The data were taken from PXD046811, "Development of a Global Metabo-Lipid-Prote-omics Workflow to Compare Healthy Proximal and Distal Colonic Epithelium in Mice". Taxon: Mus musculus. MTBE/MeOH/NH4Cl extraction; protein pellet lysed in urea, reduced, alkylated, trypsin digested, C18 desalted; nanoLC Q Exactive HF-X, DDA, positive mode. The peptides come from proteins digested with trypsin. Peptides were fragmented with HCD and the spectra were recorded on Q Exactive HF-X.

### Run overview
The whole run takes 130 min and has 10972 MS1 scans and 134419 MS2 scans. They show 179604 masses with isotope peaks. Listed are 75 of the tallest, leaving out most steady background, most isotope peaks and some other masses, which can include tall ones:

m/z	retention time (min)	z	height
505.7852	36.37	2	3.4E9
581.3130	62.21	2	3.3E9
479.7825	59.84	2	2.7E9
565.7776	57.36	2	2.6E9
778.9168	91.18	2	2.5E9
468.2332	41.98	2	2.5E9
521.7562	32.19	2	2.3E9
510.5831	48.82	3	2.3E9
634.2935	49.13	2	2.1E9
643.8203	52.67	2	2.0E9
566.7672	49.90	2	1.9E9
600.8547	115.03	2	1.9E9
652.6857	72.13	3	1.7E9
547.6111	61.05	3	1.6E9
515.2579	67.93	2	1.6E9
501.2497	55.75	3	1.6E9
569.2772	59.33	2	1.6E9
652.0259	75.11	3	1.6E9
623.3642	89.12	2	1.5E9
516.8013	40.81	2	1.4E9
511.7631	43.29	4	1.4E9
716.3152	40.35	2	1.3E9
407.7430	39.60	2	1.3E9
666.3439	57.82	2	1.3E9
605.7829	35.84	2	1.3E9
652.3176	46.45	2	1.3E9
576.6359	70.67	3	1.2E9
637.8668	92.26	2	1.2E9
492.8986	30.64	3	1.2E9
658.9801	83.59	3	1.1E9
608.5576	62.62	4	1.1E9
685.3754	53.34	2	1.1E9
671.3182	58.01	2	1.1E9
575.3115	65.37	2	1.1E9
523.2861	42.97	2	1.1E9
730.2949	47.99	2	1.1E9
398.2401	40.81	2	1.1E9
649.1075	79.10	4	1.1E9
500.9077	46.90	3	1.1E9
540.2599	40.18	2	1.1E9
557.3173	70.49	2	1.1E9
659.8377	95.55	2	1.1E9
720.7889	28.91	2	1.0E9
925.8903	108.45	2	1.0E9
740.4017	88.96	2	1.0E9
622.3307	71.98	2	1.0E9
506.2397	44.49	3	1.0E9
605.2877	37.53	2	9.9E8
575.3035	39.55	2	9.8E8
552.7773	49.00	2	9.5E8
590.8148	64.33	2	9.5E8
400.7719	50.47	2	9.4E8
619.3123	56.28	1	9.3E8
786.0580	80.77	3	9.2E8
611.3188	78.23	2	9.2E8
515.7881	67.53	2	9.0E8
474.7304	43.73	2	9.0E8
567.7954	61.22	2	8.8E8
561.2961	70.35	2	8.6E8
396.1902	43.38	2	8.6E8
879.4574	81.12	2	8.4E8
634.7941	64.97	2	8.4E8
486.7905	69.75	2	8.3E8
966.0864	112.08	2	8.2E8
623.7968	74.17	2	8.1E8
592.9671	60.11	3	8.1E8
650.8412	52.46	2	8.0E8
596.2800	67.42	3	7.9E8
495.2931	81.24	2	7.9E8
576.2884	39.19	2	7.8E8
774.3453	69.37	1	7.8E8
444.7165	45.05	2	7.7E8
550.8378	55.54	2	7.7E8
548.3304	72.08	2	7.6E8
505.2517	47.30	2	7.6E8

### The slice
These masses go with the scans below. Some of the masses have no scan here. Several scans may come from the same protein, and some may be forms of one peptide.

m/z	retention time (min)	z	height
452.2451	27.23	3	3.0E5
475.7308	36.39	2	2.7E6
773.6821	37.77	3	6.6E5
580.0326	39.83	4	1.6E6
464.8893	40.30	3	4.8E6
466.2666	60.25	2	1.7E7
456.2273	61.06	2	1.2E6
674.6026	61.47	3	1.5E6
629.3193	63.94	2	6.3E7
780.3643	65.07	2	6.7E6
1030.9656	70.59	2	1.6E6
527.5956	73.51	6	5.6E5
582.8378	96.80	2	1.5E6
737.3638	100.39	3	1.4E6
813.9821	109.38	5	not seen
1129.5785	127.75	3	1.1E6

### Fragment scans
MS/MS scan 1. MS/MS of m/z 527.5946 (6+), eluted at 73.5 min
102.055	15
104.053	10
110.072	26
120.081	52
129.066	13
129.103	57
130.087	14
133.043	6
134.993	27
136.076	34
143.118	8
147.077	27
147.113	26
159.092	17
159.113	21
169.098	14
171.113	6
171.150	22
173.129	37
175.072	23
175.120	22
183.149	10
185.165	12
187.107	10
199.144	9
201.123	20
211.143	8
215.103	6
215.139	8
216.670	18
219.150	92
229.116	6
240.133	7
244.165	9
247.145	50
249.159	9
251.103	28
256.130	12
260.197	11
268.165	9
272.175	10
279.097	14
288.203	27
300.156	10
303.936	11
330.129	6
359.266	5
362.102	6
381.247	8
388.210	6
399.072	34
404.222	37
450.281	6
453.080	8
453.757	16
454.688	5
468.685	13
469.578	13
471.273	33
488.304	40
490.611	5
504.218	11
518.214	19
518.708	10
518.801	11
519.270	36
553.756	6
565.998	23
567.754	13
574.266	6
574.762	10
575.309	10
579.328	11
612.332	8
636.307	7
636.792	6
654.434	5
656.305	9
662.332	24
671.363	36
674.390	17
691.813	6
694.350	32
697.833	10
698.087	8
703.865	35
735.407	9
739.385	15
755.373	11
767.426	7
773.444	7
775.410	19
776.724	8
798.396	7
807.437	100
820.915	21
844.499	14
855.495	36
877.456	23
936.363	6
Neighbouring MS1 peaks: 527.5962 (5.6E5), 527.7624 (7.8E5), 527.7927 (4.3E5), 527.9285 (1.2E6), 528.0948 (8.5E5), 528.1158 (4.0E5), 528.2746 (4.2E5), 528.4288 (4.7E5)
Fragment annotation:
- 102.055: E immonium
- 104.053: M immonium
- 110.072: H immonium
- 129.103: y1-H2O
- 130.087: y1-NH3
- 133.043: C(cam) immonium
- 136.076: Y immonium
- 147.077: a2
- 147.113: y1
- 175.072: b2
- 256.130: b3-H2O
- 260.197: y2
- 359.266: y3
- 469.578: y12+++
- 703.865: y12++
- 739.385: y13++
- 776.724: y20+++
- 820.915: y14++
- 877.456: y15++
Peptide: SSVVDDMVHSNHVLYAPGERPDHC(cam)VVIK
Confidence: 0.90
Competing matches: none

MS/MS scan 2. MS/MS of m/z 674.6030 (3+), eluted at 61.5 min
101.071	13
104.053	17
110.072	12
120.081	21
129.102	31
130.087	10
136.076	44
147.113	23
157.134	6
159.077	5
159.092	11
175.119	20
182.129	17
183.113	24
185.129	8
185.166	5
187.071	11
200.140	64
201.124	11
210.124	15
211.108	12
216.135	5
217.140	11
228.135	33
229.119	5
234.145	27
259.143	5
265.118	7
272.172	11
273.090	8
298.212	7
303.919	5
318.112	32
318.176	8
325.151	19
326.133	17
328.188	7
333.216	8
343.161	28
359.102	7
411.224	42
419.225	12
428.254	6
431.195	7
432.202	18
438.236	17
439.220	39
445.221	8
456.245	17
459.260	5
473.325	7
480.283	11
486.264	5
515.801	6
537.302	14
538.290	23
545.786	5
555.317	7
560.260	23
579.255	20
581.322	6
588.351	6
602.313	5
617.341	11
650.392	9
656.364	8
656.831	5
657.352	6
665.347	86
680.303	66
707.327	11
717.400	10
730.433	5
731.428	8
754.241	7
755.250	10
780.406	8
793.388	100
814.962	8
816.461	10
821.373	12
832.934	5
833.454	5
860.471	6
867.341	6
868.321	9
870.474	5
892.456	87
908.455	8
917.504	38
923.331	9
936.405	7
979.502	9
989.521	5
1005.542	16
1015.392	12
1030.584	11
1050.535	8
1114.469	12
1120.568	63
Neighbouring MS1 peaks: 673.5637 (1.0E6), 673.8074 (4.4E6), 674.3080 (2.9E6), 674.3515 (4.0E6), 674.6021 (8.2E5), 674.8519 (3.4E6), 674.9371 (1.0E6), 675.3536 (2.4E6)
Fragment annotation:
- 101.071: Q immonium
- 110.072: H immonium
- 120.081: F immonium
- 136.076: Y immonium
- 175.119: y1
- 265.118: a2
- 272.172: y2
- 432.202: y3
- 560.260: y4
- 707.327: y5
- 821.373: y6
- 923.331: b7
- 936.405: y7
Peptide: YEGHFC(cam)EYDNFQC(cam)PR
Confidence: 0.90
Competing matches: none
Probably co-isolated: QVDIVITC(cam)TGNK (2+, m/z 674.35): y1 147.113, b2 228.135, y3 318.176, b3 343.161, y4 419.225, b4 456.245, b5 555.317, y5 579.255, y6 680.303, y7 793.388, y8 892.456, y9 1005.542, y10 1120.568

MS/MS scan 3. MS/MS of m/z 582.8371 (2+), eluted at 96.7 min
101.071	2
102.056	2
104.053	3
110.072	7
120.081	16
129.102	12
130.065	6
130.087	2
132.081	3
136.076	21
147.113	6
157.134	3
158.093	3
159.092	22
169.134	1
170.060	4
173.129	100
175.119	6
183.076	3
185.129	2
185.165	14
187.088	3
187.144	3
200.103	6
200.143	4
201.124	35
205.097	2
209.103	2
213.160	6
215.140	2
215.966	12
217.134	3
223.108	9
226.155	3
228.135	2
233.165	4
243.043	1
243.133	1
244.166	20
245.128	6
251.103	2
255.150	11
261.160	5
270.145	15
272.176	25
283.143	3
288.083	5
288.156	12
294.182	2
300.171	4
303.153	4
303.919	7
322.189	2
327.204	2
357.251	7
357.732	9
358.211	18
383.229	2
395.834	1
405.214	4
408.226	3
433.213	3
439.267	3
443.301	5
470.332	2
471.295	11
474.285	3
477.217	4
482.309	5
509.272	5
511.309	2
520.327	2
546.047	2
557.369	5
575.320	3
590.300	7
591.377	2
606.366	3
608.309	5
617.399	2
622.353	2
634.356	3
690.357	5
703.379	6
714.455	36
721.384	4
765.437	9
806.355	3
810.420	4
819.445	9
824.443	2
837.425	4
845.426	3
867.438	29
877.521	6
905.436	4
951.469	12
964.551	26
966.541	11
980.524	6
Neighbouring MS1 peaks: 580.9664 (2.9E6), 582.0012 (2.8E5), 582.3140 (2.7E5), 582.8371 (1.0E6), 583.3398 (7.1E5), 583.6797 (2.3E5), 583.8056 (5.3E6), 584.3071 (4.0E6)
Fragment annotation:
- 120.081: F immonium
- 129.102: y1-H2O
- 130.087: y1-NH3
- 136.076: Y immonium
- 147.113: y1
- 173.129: a2
- 201.124: b2
- 217.134: int(PF-CO)
- 223.108: int(SY-CO)
- 226.155: y2-H2O
- 233.165: int(FL-CO)
- 244.166: y2
- 245.128: int(PF)
- 251.103: int(SY)
- 261.160: int(FL)
- 270.145: b3-H2O
- 288.156: b3
- 357.251: y3
- 357.732: y6++
- 358.211: int(PFL)
- 433.213: b4-H2O
- 439.267: y7++
- 470.332: y4
- 471.295: int(PFLL)
- 617.399: y5
- 714.455: y6
- 877.521: y7
- 964.551: y8
Peptide: SLSYPFLLPK
Confidence: 0.99
Competing matches: none

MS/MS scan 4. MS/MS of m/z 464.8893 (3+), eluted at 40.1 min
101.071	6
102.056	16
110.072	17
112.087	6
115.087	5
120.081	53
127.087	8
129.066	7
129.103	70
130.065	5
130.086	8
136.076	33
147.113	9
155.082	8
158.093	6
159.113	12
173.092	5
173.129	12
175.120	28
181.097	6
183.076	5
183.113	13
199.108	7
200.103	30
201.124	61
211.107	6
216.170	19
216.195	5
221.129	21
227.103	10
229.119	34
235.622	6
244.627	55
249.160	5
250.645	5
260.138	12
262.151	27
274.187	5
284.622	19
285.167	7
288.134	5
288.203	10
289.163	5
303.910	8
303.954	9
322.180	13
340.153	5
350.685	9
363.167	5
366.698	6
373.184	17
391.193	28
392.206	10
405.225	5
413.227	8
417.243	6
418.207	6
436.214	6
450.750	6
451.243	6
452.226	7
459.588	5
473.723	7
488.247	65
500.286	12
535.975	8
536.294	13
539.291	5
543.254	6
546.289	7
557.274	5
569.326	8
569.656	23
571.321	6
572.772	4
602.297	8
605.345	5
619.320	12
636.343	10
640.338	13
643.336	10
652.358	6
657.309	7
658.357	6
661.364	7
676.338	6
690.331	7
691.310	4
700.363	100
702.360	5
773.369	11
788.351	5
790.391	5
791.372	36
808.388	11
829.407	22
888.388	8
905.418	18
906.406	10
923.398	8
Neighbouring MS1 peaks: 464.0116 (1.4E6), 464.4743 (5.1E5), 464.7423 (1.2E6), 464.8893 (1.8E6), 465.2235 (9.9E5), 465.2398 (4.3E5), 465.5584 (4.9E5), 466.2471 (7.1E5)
Fragment annotation:
- 102.056: E immonium
- 112.087: R-NH3 immonium
- 120.081: F immonium
- 158.093: y1-NH3
- 175.120: y1
- 221.129: a2
- 235.622: y4-H2O++
- 244.627: y4++
- 262.151: y2
- 373.184: y3-H2O
- 391.193: y3
- 405.225: b3
- 488.247: y4
- 572.772: y10++
- 602.297: y5
- 619.320: b5
- 676.338: b6
- 773.369: b7-H2O
- 791.372: b7
- 888.388: b8-NH3
- 905.418: b8
Peptide: TFRVDGDNPESR
Confidence: 0.99
Competing matches: none
Probably co-isolated: VEGPEEIR (2+, m/z 464.74): b2 229.119, y2 288.203, y3 417.243, y4 546.289, y6 700.363, y7 829.407

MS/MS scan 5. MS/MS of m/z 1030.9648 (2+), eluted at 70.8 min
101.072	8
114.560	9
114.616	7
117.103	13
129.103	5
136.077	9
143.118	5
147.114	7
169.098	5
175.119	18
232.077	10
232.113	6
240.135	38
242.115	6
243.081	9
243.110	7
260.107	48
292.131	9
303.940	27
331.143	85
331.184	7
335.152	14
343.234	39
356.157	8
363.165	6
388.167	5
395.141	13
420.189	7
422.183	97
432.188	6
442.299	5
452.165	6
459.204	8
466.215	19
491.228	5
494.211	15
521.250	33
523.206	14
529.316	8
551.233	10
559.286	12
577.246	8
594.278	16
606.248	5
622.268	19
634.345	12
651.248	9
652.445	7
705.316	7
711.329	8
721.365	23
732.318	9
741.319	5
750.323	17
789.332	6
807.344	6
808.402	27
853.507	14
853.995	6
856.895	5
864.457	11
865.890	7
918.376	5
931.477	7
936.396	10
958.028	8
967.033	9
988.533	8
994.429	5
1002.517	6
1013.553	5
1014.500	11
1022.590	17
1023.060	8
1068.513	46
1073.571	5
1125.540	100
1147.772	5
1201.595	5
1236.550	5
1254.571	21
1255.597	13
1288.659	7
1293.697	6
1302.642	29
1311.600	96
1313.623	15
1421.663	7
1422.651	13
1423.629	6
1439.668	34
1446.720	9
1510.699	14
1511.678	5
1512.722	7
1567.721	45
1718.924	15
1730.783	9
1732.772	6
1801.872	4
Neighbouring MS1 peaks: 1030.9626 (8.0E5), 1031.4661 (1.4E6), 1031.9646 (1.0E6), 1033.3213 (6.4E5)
Fragment annotation:
- 101.072: Q immonium
- 136.077: Y immonium
- 175.119: y1
- 232.077: int(C(cam)A)
- 232.113: a2
- 260.107: b2
- 292.131: int(AYG)
- 331.143: b3
- 335.152: y2
- 363.165: int(AYGA)
- 395.141: int(C(cam)AY)
- 420.189: int(YGAQ)
- 422.183: y3
- 466.215: a4
- 494.211: b4
- 521.250: y4
- 551.233: b5
- 622.268: b6
- 634.345: y5
- 711.329: y13-H2O++
- 721.365: y6
- 732.318: b7-H2O
- 750.323: b7
- 789.332: b8-H2O
- 807.344: b8
- 808.402: y7
- 856.895: y16-H2O++
- 865.890: y16++
- 918.376: b9-H2O
- 936.396: b9
- 1068.513: y9
- 1125.540: y10
- 1236.550: y11-H2O
- 1254.571: y11
- 1311.600: y12
- 1421.663: y13-H2O
- 1422.651: y13-NH3
- 1439.668: y13
- 1510.699: y14
- 1567.721: y15
- 1730.783: y16
Peptide: VC(cam)AYGAQGEGPYSSLVSC(cam)R
Confidence: 0.99
Competing matches: none

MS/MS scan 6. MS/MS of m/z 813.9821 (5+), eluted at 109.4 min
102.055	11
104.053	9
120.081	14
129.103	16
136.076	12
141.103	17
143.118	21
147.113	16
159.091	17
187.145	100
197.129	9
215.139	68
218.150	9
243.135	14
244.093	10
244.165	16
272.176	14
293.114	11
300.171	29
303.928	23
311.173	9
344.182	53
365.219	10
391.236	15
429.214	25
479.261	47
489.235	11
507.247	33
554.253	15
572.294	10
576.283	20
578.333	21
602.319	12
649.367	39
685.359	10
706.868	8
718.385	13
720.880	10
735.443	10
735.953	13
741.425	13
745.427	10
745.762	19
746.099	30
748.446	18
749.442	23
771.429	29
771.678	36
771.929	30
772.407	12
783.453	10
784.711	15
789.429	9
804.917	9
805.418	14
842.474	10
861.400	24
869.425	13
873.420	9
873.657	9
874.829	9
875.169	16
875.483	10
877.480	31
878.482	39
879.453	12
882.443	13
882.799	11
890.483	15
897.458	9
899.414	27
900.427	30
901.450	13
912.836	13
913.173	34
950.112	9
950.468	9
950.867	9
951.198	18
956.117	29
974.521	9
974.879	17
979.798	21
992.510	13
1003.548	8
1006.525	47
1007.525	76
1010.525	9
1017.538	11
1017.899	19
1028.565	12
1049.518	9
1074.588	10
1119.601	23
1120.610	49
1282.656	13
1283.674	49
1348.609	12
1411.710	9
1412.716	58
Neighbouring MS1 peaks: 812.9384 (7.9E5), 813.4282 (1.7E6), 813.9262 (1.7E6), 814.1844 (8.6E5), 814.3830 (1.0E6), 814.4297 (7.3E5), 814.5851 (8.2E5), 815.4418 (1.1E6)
Fragment annotation:
- 102.055: E immonium
- 120.081: F immonium
- 129.103: y1-H2O
- 136.076: Y immonium
- 147.113: y1
- 159.091: W immonium
- 244.165: y2
- 272.176: a2
- 300.171: b2
- 391.236: y3
- 429.214: b3
- 489.235: y4-NH3
- 576.283: b4
- 772.407: b6
- 869.425: b7-NH3
- 897.458: y14++
- 899.414: y22+++
- 956.117: y24+++
- 979.798: y25+++
- 1348.609: y22++
Peptide: LWEFPVNNEAGLDDDGSEFHEHIFLDKYLEDFPK
Confidence: 0.90
Competing matches: none

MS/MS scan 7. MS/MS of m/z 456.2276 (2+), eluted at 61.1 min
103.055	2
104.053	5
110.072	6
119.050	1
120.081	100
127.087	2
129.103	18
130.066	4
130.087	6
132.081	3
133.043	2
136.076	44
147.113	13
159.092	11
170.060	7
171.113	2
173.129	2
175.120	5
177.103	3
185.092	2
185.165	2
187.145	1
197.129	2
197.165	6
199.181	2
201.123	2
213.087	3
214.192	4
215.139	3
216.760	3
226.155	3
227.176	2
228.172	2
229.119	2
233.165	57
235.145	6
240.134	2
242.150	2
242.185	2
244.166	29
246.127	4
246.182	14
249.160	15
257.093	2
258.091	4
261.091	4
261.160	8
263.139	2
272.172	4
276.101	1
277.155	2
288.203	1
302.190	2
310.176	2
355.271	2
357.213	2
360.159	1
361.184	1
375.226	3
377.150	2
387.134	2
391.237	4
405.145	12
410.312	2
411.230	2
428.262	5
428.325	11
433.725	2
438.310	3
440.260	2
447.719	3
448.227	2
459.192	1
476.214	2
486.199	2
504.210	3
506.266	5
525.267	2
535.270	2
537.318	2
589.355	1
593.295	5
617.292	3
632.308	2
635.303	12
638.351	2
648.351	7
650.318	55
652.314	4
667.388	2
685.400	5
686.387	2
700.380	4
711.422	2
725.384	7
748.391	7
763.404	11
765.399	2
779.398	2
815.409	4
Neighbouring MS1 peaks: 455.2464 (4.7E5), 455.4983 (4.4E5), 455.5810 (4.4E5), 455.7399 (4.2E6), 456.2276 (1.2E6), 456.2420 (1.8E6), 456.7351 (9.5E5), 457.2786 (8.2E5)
Compared with scan 6, the neutral mass is about 3154.43 Da lighter. Shared peaks include scan 6's y1, y2 and y3.
Fragment annotation:
- 120.081: F immonium
- 129.103: y1-H2O
- 130.087: y1-NH3
- 136.076: Y immonium
- 147.113: y1
- 226.155: y2-H2O
- 244.166: y2
- 249.160: a2
- 277.155: b2
- 391.237: y3
- 447.719: precursor-NH3++
- 506.266: y4
- 617.292: y5-H2O
- 635.303: y5
- 748.391: y6
Peptide: YLEDFPK
Confidence: 0.99
Competing matches: none
Probably co-isolated: FLGSMEVK (2+, m/z 455.74): y2 246.182, b2 261.160, y3 375.226, y5 593.295, y6 650.318, y7 763.404

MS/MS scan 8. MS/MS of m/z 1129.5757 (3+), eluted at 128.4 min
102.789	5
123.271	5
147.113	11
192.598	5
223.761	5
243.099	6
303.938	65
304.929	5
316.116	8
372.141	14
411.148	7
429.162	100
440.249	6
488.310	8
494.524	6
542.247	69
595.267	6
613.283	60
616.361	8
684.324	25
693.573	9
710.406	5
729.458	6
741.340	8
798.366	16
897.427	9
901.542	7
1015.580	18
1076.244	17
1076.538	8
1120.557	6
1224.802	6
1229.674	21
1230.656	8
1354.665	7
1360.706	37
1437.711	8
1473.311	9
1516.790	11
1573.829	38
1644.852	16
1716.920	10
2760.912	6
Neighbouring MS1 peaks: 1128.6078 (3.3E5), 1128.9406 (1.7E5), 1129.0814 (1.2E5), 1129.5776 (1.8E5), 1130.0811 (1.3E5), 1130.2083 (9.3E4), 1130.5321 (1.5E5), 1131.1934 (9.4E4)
Fragment annotation: no ion series assigned
Peptide: no confident match

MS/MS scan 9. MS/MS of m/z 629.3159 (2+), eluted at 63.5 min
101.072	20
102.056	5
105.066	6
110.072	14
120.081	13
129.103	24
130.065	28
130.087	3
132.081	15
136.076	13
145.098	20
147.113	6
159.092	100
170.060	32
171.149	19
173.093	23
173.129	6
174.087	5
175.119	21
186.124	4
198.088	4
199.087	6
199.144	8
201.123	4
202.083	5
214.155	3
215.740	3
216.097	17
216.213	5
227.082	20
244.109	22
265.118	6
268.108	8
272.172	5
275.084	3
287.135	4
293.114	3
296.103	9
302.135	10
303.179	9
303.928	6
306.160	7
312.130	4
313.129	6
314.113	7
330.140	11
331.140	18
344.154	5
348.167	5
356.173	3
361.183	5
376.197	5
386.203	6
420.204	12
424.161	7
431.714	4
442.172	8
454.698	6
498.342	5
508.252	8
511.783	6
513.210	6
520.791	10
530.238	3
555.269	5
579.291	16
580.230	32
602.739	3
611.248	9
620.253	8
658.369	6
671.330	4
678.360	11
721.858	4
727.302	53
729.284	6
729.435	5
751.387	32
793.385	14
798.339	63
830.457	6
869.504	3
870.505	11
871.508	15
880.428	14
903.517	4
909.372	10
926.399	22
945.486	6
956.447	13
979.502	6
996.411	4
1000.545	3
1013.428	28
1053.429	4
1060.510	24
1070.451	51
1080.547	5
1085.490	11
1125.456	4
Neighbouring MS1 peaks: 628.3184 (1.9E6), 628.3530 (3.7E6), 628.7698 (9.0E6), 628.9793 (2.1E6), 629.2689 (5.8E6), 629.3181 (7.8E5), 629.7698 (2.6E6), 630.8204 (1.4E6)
Fragment annotation: no ion series assigned
Peptide: none found
A peptide near this m/z would explain some peaks: WGSQAFC(cam)NMR (2+, m/z 628.77): y1 175.119, b2 244.109, y2 306.160, b3 331.140, y3 420.204, b5 530.238, y4 580.230, y5 727.302, y6 798.339, y7 926.399, y8 1013.428, y9 1070.451

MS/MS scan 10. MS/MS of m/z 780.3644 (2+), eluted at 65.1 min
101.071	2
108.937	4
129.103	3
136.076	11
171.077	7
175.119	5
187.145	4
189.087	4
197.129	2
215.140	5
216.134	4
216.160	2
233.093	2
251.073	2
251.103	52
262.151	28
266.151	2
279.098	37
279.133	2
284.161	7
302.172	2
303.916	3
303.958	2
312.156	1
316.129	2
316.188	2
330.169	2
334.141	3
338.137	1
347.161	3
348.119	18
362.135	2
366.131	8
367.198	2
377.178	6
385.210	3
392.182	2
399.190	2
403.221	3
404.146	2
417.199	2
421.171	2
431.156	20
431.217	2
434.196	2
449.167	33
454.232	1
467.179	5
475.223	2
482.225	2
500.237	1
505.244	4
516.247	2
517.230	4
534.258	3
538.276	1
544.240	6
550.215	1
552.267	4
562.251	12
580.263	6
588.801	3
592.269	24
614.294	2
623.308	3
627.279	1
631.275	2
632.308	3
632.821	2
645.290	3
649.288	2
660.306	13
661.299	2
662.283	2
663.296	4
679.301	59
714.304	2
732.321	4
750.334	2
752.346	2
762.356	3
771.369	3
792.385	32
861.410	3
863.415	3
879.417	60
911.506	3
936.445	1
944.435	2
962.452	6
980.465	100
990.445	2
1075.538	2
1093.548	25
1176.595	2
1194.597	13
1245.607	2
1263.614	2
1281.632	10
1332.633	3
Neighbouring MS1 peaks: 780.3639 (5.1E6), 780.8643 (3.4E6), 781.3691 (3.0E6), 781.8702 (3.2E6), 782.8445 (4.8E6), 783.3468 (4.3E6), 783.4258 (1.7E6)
Fragment annotation:
- 101.071: Q immonium
- 136.076: Y immonium
- 171.077: int(ST-H2O)
- 175.119: y1
- 187.145: int(TL-CO)
- 189.087: int(ST)
- 197.129: int(TL-H2O)
- 215.140: int(TL)
- 251.103: a2
- 262.151: y2
- 279.098: b2
- 284.161: int(STL-H2O)
- 302.172: int(STL)
- 316.188: int(TLT)
- 338.137: a3
- 348.119: b3-H2O
- 366.131: b3
- 377.178: y3
- 403.221: int(STLT)
- 449.167: b4-H2O
- 467.179: b4
- 482.225: y9-NH3++
- 538.276: y10-H2O++
- 552.267: a5
- 562.251: b5-H2O
- 580.263: b5
- 588.801: y11-H2O++
- 592.269: y5
- 632.308: y12-H2O++
- 663.296: b6-H2O
- 679.301: y6
- 750.334: b7-H2O
- 792.385: y7
- 861.410: y8-H2O
- 863.415: b8-H2O
- 879.417: y8
- 962.452: y9-H2O
- 980.465: y9
- 1075.538: y10-H2O
- 1093.548: y10
- 1176.595: y11-H2O
- 1194.597: y11
- 1263.614: y12-H2O
- 1281.632: y12
Peptide: DYSTLTSLSSQDSR
Confidence: 0.99
Competing matches: none

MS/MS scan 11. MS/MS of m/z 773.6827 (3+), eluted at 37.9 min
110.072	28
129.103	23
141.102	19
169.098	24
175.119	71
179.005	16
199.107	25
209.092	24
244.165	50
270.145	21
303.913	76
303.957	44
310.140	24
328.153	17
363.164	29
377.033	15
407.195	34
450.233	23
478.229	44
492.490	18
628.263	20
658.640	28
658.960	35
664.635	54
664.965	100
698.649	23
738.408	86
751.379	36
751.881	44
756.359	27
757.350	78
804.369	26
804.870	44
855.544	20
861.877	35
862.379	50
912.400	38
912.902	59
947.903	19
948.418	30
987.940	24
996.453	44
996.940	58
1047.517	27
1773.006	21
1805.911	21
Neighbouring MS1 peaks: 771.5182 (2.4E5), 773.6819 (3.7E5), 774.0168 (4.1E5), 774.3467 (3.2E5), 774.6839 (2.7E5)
Fragment annotation:
- 110.072: H immonium
- 129.103: y1-H2O
- 199.107: a2
- 209.092: b2-H2O
- 244.165: y2
- 270.145: int(TPA)
- 310.140: b3-H2O
- 328.153: b3
- 407.195: b4-H2O
- 478.229: b5-H2O
- 664.635: y20+++
- 664.965: y20+++ M+1
- 738.408: y7
- 804.870: y16++
- 861.877: y17++
- 862.379: y17++ M+1
- 912.400: y18++
- 912.902: y18++ M+1
- 947.903: y19++
- 987.940: y20-NH3++
- 996.453: y20++
- 1047.517: y10
Peptide: EPTPATNGC(cam)TGDAN(deam)GHPQAPTPK
Confidence: 0.75
Competing matches: EPTPATN(deam)GC(cam)TGDANGHPQAPTPK - 0.10

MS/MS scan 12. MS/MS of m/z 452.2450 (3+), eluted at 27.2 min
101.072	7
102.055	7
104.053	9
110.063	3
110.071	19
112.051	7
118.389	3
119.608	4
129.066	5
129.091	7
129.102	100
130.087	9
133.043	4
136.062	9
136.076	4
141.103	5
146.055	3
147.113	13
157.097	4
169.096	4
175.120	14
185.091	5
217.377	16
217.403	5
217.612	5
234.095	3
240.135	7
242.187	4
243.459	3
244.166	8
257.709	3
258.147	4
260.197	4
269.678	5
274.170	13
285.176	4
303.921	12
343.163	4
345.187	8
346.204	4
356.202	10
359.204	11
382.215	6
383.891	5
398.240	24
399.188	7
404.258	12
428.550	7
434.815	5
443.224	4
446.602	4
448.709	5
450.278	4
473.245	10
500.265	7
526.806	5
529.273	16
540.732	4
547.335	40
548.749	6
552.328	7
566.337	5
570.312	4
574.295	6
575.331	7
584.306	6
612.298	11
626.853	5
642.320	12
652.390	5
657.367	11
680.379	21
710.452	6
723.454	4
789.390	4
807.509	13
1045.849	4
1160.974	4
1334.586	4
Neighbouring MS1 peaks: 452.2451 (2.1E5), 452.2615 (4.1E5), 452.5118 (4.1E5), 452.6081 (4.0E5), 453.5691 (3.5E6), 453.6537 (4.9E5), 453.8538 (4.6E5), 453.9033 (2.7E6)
Fragment annotation:
- 101.072: Q immonium
- 175.120: y1
- 356.202: b3
- 359.204: y3
- 382.215: b7-H2O++
- 443.224: y8-NH3++
- 473.245: y4
- 500.265: y9++
- 566.337: b5
- 574.295: y5
- 652.390: a6
- 680.379: b6
- 789.390: y7
Peptide: ARQPLNTTNPSR
Confidence: 0.90
Competing matches: none
Probably co-isolated: RTSPSKPSSAPALKPGPK (4+, m/z 452.26): y1 147.113, y2 244.166, b3 345.187, y4 398.240, b5 529.273, b6 657.367, y7 710.452, y8 807.509

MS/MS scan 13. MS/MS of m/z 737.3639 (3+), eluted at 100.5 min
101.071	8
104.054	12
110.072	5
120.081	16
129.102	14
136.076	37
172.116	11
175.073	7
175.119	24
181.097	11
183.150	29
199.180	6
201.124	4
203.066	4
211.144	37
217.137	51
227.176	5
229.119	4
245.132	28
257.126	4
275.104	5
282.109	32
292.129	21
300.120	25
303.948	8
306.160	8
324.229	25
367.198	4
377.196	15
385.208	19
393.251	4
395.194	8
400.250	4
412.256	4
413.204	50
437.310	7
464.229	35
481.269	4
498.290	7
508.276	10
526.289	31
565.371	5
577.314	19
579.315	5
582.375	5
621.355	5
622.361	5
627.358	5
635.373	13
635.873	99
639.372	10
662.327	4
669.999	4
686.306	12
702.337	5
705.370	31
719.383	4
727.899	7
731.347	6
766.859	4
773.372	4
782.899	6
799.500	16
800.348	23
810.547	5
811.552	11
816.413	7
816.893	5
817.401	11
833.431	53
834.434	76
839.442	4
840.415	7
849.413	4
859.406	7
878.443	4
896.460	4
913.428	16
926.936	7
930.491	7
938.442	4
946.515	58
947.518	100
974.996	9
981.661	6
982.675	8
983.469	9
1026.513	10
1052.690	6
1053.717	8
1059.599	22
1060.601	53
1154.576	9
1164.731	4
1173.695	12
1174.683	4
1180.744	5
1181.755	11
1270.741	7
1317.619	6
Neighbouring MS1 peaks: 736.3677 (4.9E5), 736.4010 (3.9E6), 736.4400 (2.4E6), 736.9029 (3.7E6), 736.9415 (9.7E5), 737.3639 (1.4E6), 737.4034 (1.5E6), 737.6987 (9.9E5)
Fragment annotation:
- 101.071: Q immonium
- 104.054: M immonium
- 110.072: H immonium
- 136.076: Y immonium
- 175.119: y1
- 217.137: a2
- 245.132: b2
- 686.306: y6
- 773.372: y13++
- 800.348: y7
- 816.893: y14++
- 913.428: y8
- 926.936: y16++
- 983.469: y17++
- 1026.513: y9
- 1154.576: y10
- 1317.619: y11
Peptide: MLLGYSVEYQLLNGGEMHR
Confidence: 0.99
Competing matches: none
Probably co-isolated: DSPLLLQQISAMR (2+, m/z 736.40): b2 203.066, b3 300.120, y2 306.160, y3 377.196, b4 413.204, y4 464.229, b5 526.289, y5 577.314, b6 639.372, y6 705.370, y7 833.431, y8 946.515, y9 1059.599

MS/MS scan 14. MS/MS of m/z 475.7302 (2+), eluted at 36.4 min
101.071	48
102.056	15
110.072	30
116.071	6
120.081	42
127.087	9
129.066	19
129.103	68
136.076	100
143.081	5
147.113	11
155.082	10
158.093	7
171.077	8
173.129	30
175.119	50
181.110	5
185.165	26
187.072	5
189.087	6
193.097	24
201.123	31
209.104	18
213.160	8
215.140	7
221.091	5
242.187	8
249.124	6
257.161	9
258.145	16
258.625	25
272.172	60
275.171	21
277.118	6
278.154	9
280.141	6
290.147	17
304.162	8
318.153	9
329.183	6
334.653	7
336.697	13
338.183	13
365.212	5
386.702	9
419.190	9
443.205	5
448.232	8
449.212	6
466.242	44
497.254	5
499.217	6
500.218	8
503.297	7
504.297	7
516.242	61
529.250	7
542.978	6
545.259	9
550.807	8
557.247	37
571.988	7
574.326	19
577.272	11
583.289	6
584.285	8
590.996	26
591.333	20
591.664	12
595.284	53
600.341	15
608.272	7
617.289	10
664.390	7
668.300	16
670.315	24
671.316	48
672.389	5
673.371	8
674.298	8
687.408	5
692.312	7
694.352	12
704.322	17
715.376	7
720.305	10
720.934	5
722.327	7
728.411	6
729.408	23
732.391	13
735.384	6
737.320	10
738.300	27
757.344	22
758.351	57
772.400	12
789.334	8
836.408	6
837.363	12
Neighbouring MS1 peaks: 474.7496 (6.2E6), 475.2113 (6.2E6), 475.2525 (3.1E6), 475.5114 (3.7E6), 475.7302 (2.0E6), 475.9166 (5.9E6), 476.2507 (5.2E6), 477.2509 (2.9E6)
Fragment annotation:
- 102.056: E immonium
- 129.103: y1-H2O
- 147.113: y1
- 185.165: a2
- 213.160: b2
- 278.154: y2
- 419.190: y7++
- 738.300: y6
- 837.363: y7
Peptide: IVDETDMK
Confidence: 0.90
Competing matches: none

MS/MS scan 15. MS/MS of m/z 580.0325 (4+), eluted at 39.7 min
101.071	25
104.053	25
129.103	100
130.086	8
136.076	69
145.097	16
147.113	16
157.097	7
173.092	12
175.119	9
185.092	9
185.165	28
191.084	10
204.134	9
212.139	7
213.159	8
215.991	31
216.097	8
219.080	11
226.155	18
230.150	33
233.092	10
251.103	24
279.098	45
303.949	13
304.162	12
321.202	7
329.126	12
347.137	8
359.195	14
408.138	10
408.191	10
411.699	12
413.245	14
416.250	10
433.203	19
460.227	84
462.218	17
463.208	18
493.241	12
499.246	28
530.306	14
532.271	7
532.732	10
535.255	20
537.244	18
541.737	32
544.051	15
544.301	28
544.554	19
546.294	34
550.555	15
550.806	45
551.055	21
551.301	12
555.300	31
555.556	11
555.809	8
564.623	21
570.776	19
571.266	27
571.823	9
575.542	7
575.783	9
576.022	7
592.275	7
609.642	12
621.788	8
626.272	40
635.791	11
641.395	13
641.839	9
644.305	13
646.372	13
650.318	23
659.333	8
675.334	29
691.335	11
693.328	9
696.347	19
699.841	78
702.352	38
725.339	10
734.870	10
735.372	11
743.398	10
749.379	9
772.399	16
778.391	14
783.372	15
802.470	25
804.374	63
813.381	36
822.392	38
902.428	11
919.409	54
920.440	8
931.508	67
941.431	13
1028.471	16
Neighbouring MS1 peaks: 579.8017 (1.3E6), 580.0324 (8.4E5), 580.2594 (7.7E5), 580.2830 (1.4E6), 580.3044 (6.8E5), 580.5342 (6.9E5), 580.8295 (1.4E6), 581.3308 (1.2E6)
Fragment annotation:
- 101.071: Q immonium
- 104.053: M immonium
- 136.076: Y immonium
- 175.119: y1
- 411.699: y7++
- 460.227: y8++
- 463.208: y4
- 499.246: b13+++
- 535.255: b9++
- 564.623: b15+++
- 592.275: b10++
- 626.272: y5
- 635.791: b11++
- 699.841: b12++
- 725.339: y6
- 822.392: y7
Peptide: RPMGQMRPDNSKPPVYGAC(cam)R
Confidence: 0.90
Competing matches: none
Probably co-isolated: TKEGVVEITGK (2+, m/z 580.83): y1 147.113, y2 204.134, b2 230.150, b3 359.195, y6 646.372, b7 743.398, y8 802.470, y9 931.508

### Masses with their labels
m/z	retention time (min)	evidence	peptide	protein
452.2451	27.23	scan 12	ARQPLNTTNPSR	Map1s
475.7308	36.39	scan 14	IVDETDMK	Pld1
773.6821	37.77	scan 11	EPTPATNGC(cam)TGDAN(deam)GHPQAPTPK (site uncertain)	Isyna1
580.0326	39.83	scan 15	RPMGQMRPDNSKPPVYGAC(cam)R	Fah
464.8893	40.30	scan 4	TFRVDGDNPESR	Itgb4
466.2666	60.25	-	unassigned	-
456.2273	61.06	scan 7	YLEDFPK	Mrps31
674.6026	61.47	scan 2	YEGHFC(cam)EYDNFQC(cam)PR	Itgb4
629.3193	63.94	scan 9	unassigned	-
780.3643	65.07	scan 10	DYSTLTSLSSQDSR	Itgb4
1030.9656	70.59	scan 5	VC(cam)AYGAQGEGPYSSLVSC(cam)R	Itgb4
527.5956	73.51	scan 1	SSVVDDMVHSNHVLYAPGERPDHC(cam)VVIK	Isyna1
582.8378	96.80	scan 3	SLSYPFLLPK	Pld1
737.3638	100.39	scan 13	MLLGYSVEYQLLNGGEMHR	Itgb4
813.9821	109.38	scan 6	LWEFPVNNEAGLDDDGSEFHEHIFLDKYLEDFPK	Mrps31
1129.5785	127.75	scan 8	unassigned	-

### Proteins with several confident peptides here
- Scans 1 and 11: 2 peptides of Inositol-3-phosphate synthase 1 (Isyna1, Q9JHU9). These scans cover residues 357-384 and 531-553 of its 557 residues.
- Scans 2, 4, 5, 10 and 13: 5 peptides of Integrin beta-4 (Itgb4, A2A863). These scans cover residues 533-547, 1198-1216, 1505-1518, 1552-1570 and 1685-1696 of its 1818 residues.
- Scans 3 and 14: 2 peptides of Phospholipase D1 (Pld1, Q9Z280). These scans cover residues 540-547 and 713-722 of its 1074 residues.
- Scans 6 and 7: 2 peptides of Small ribosomal subunit protein mS31 (Mrps31, Q61733). These scans cover residues 299-332 of its 384 residues.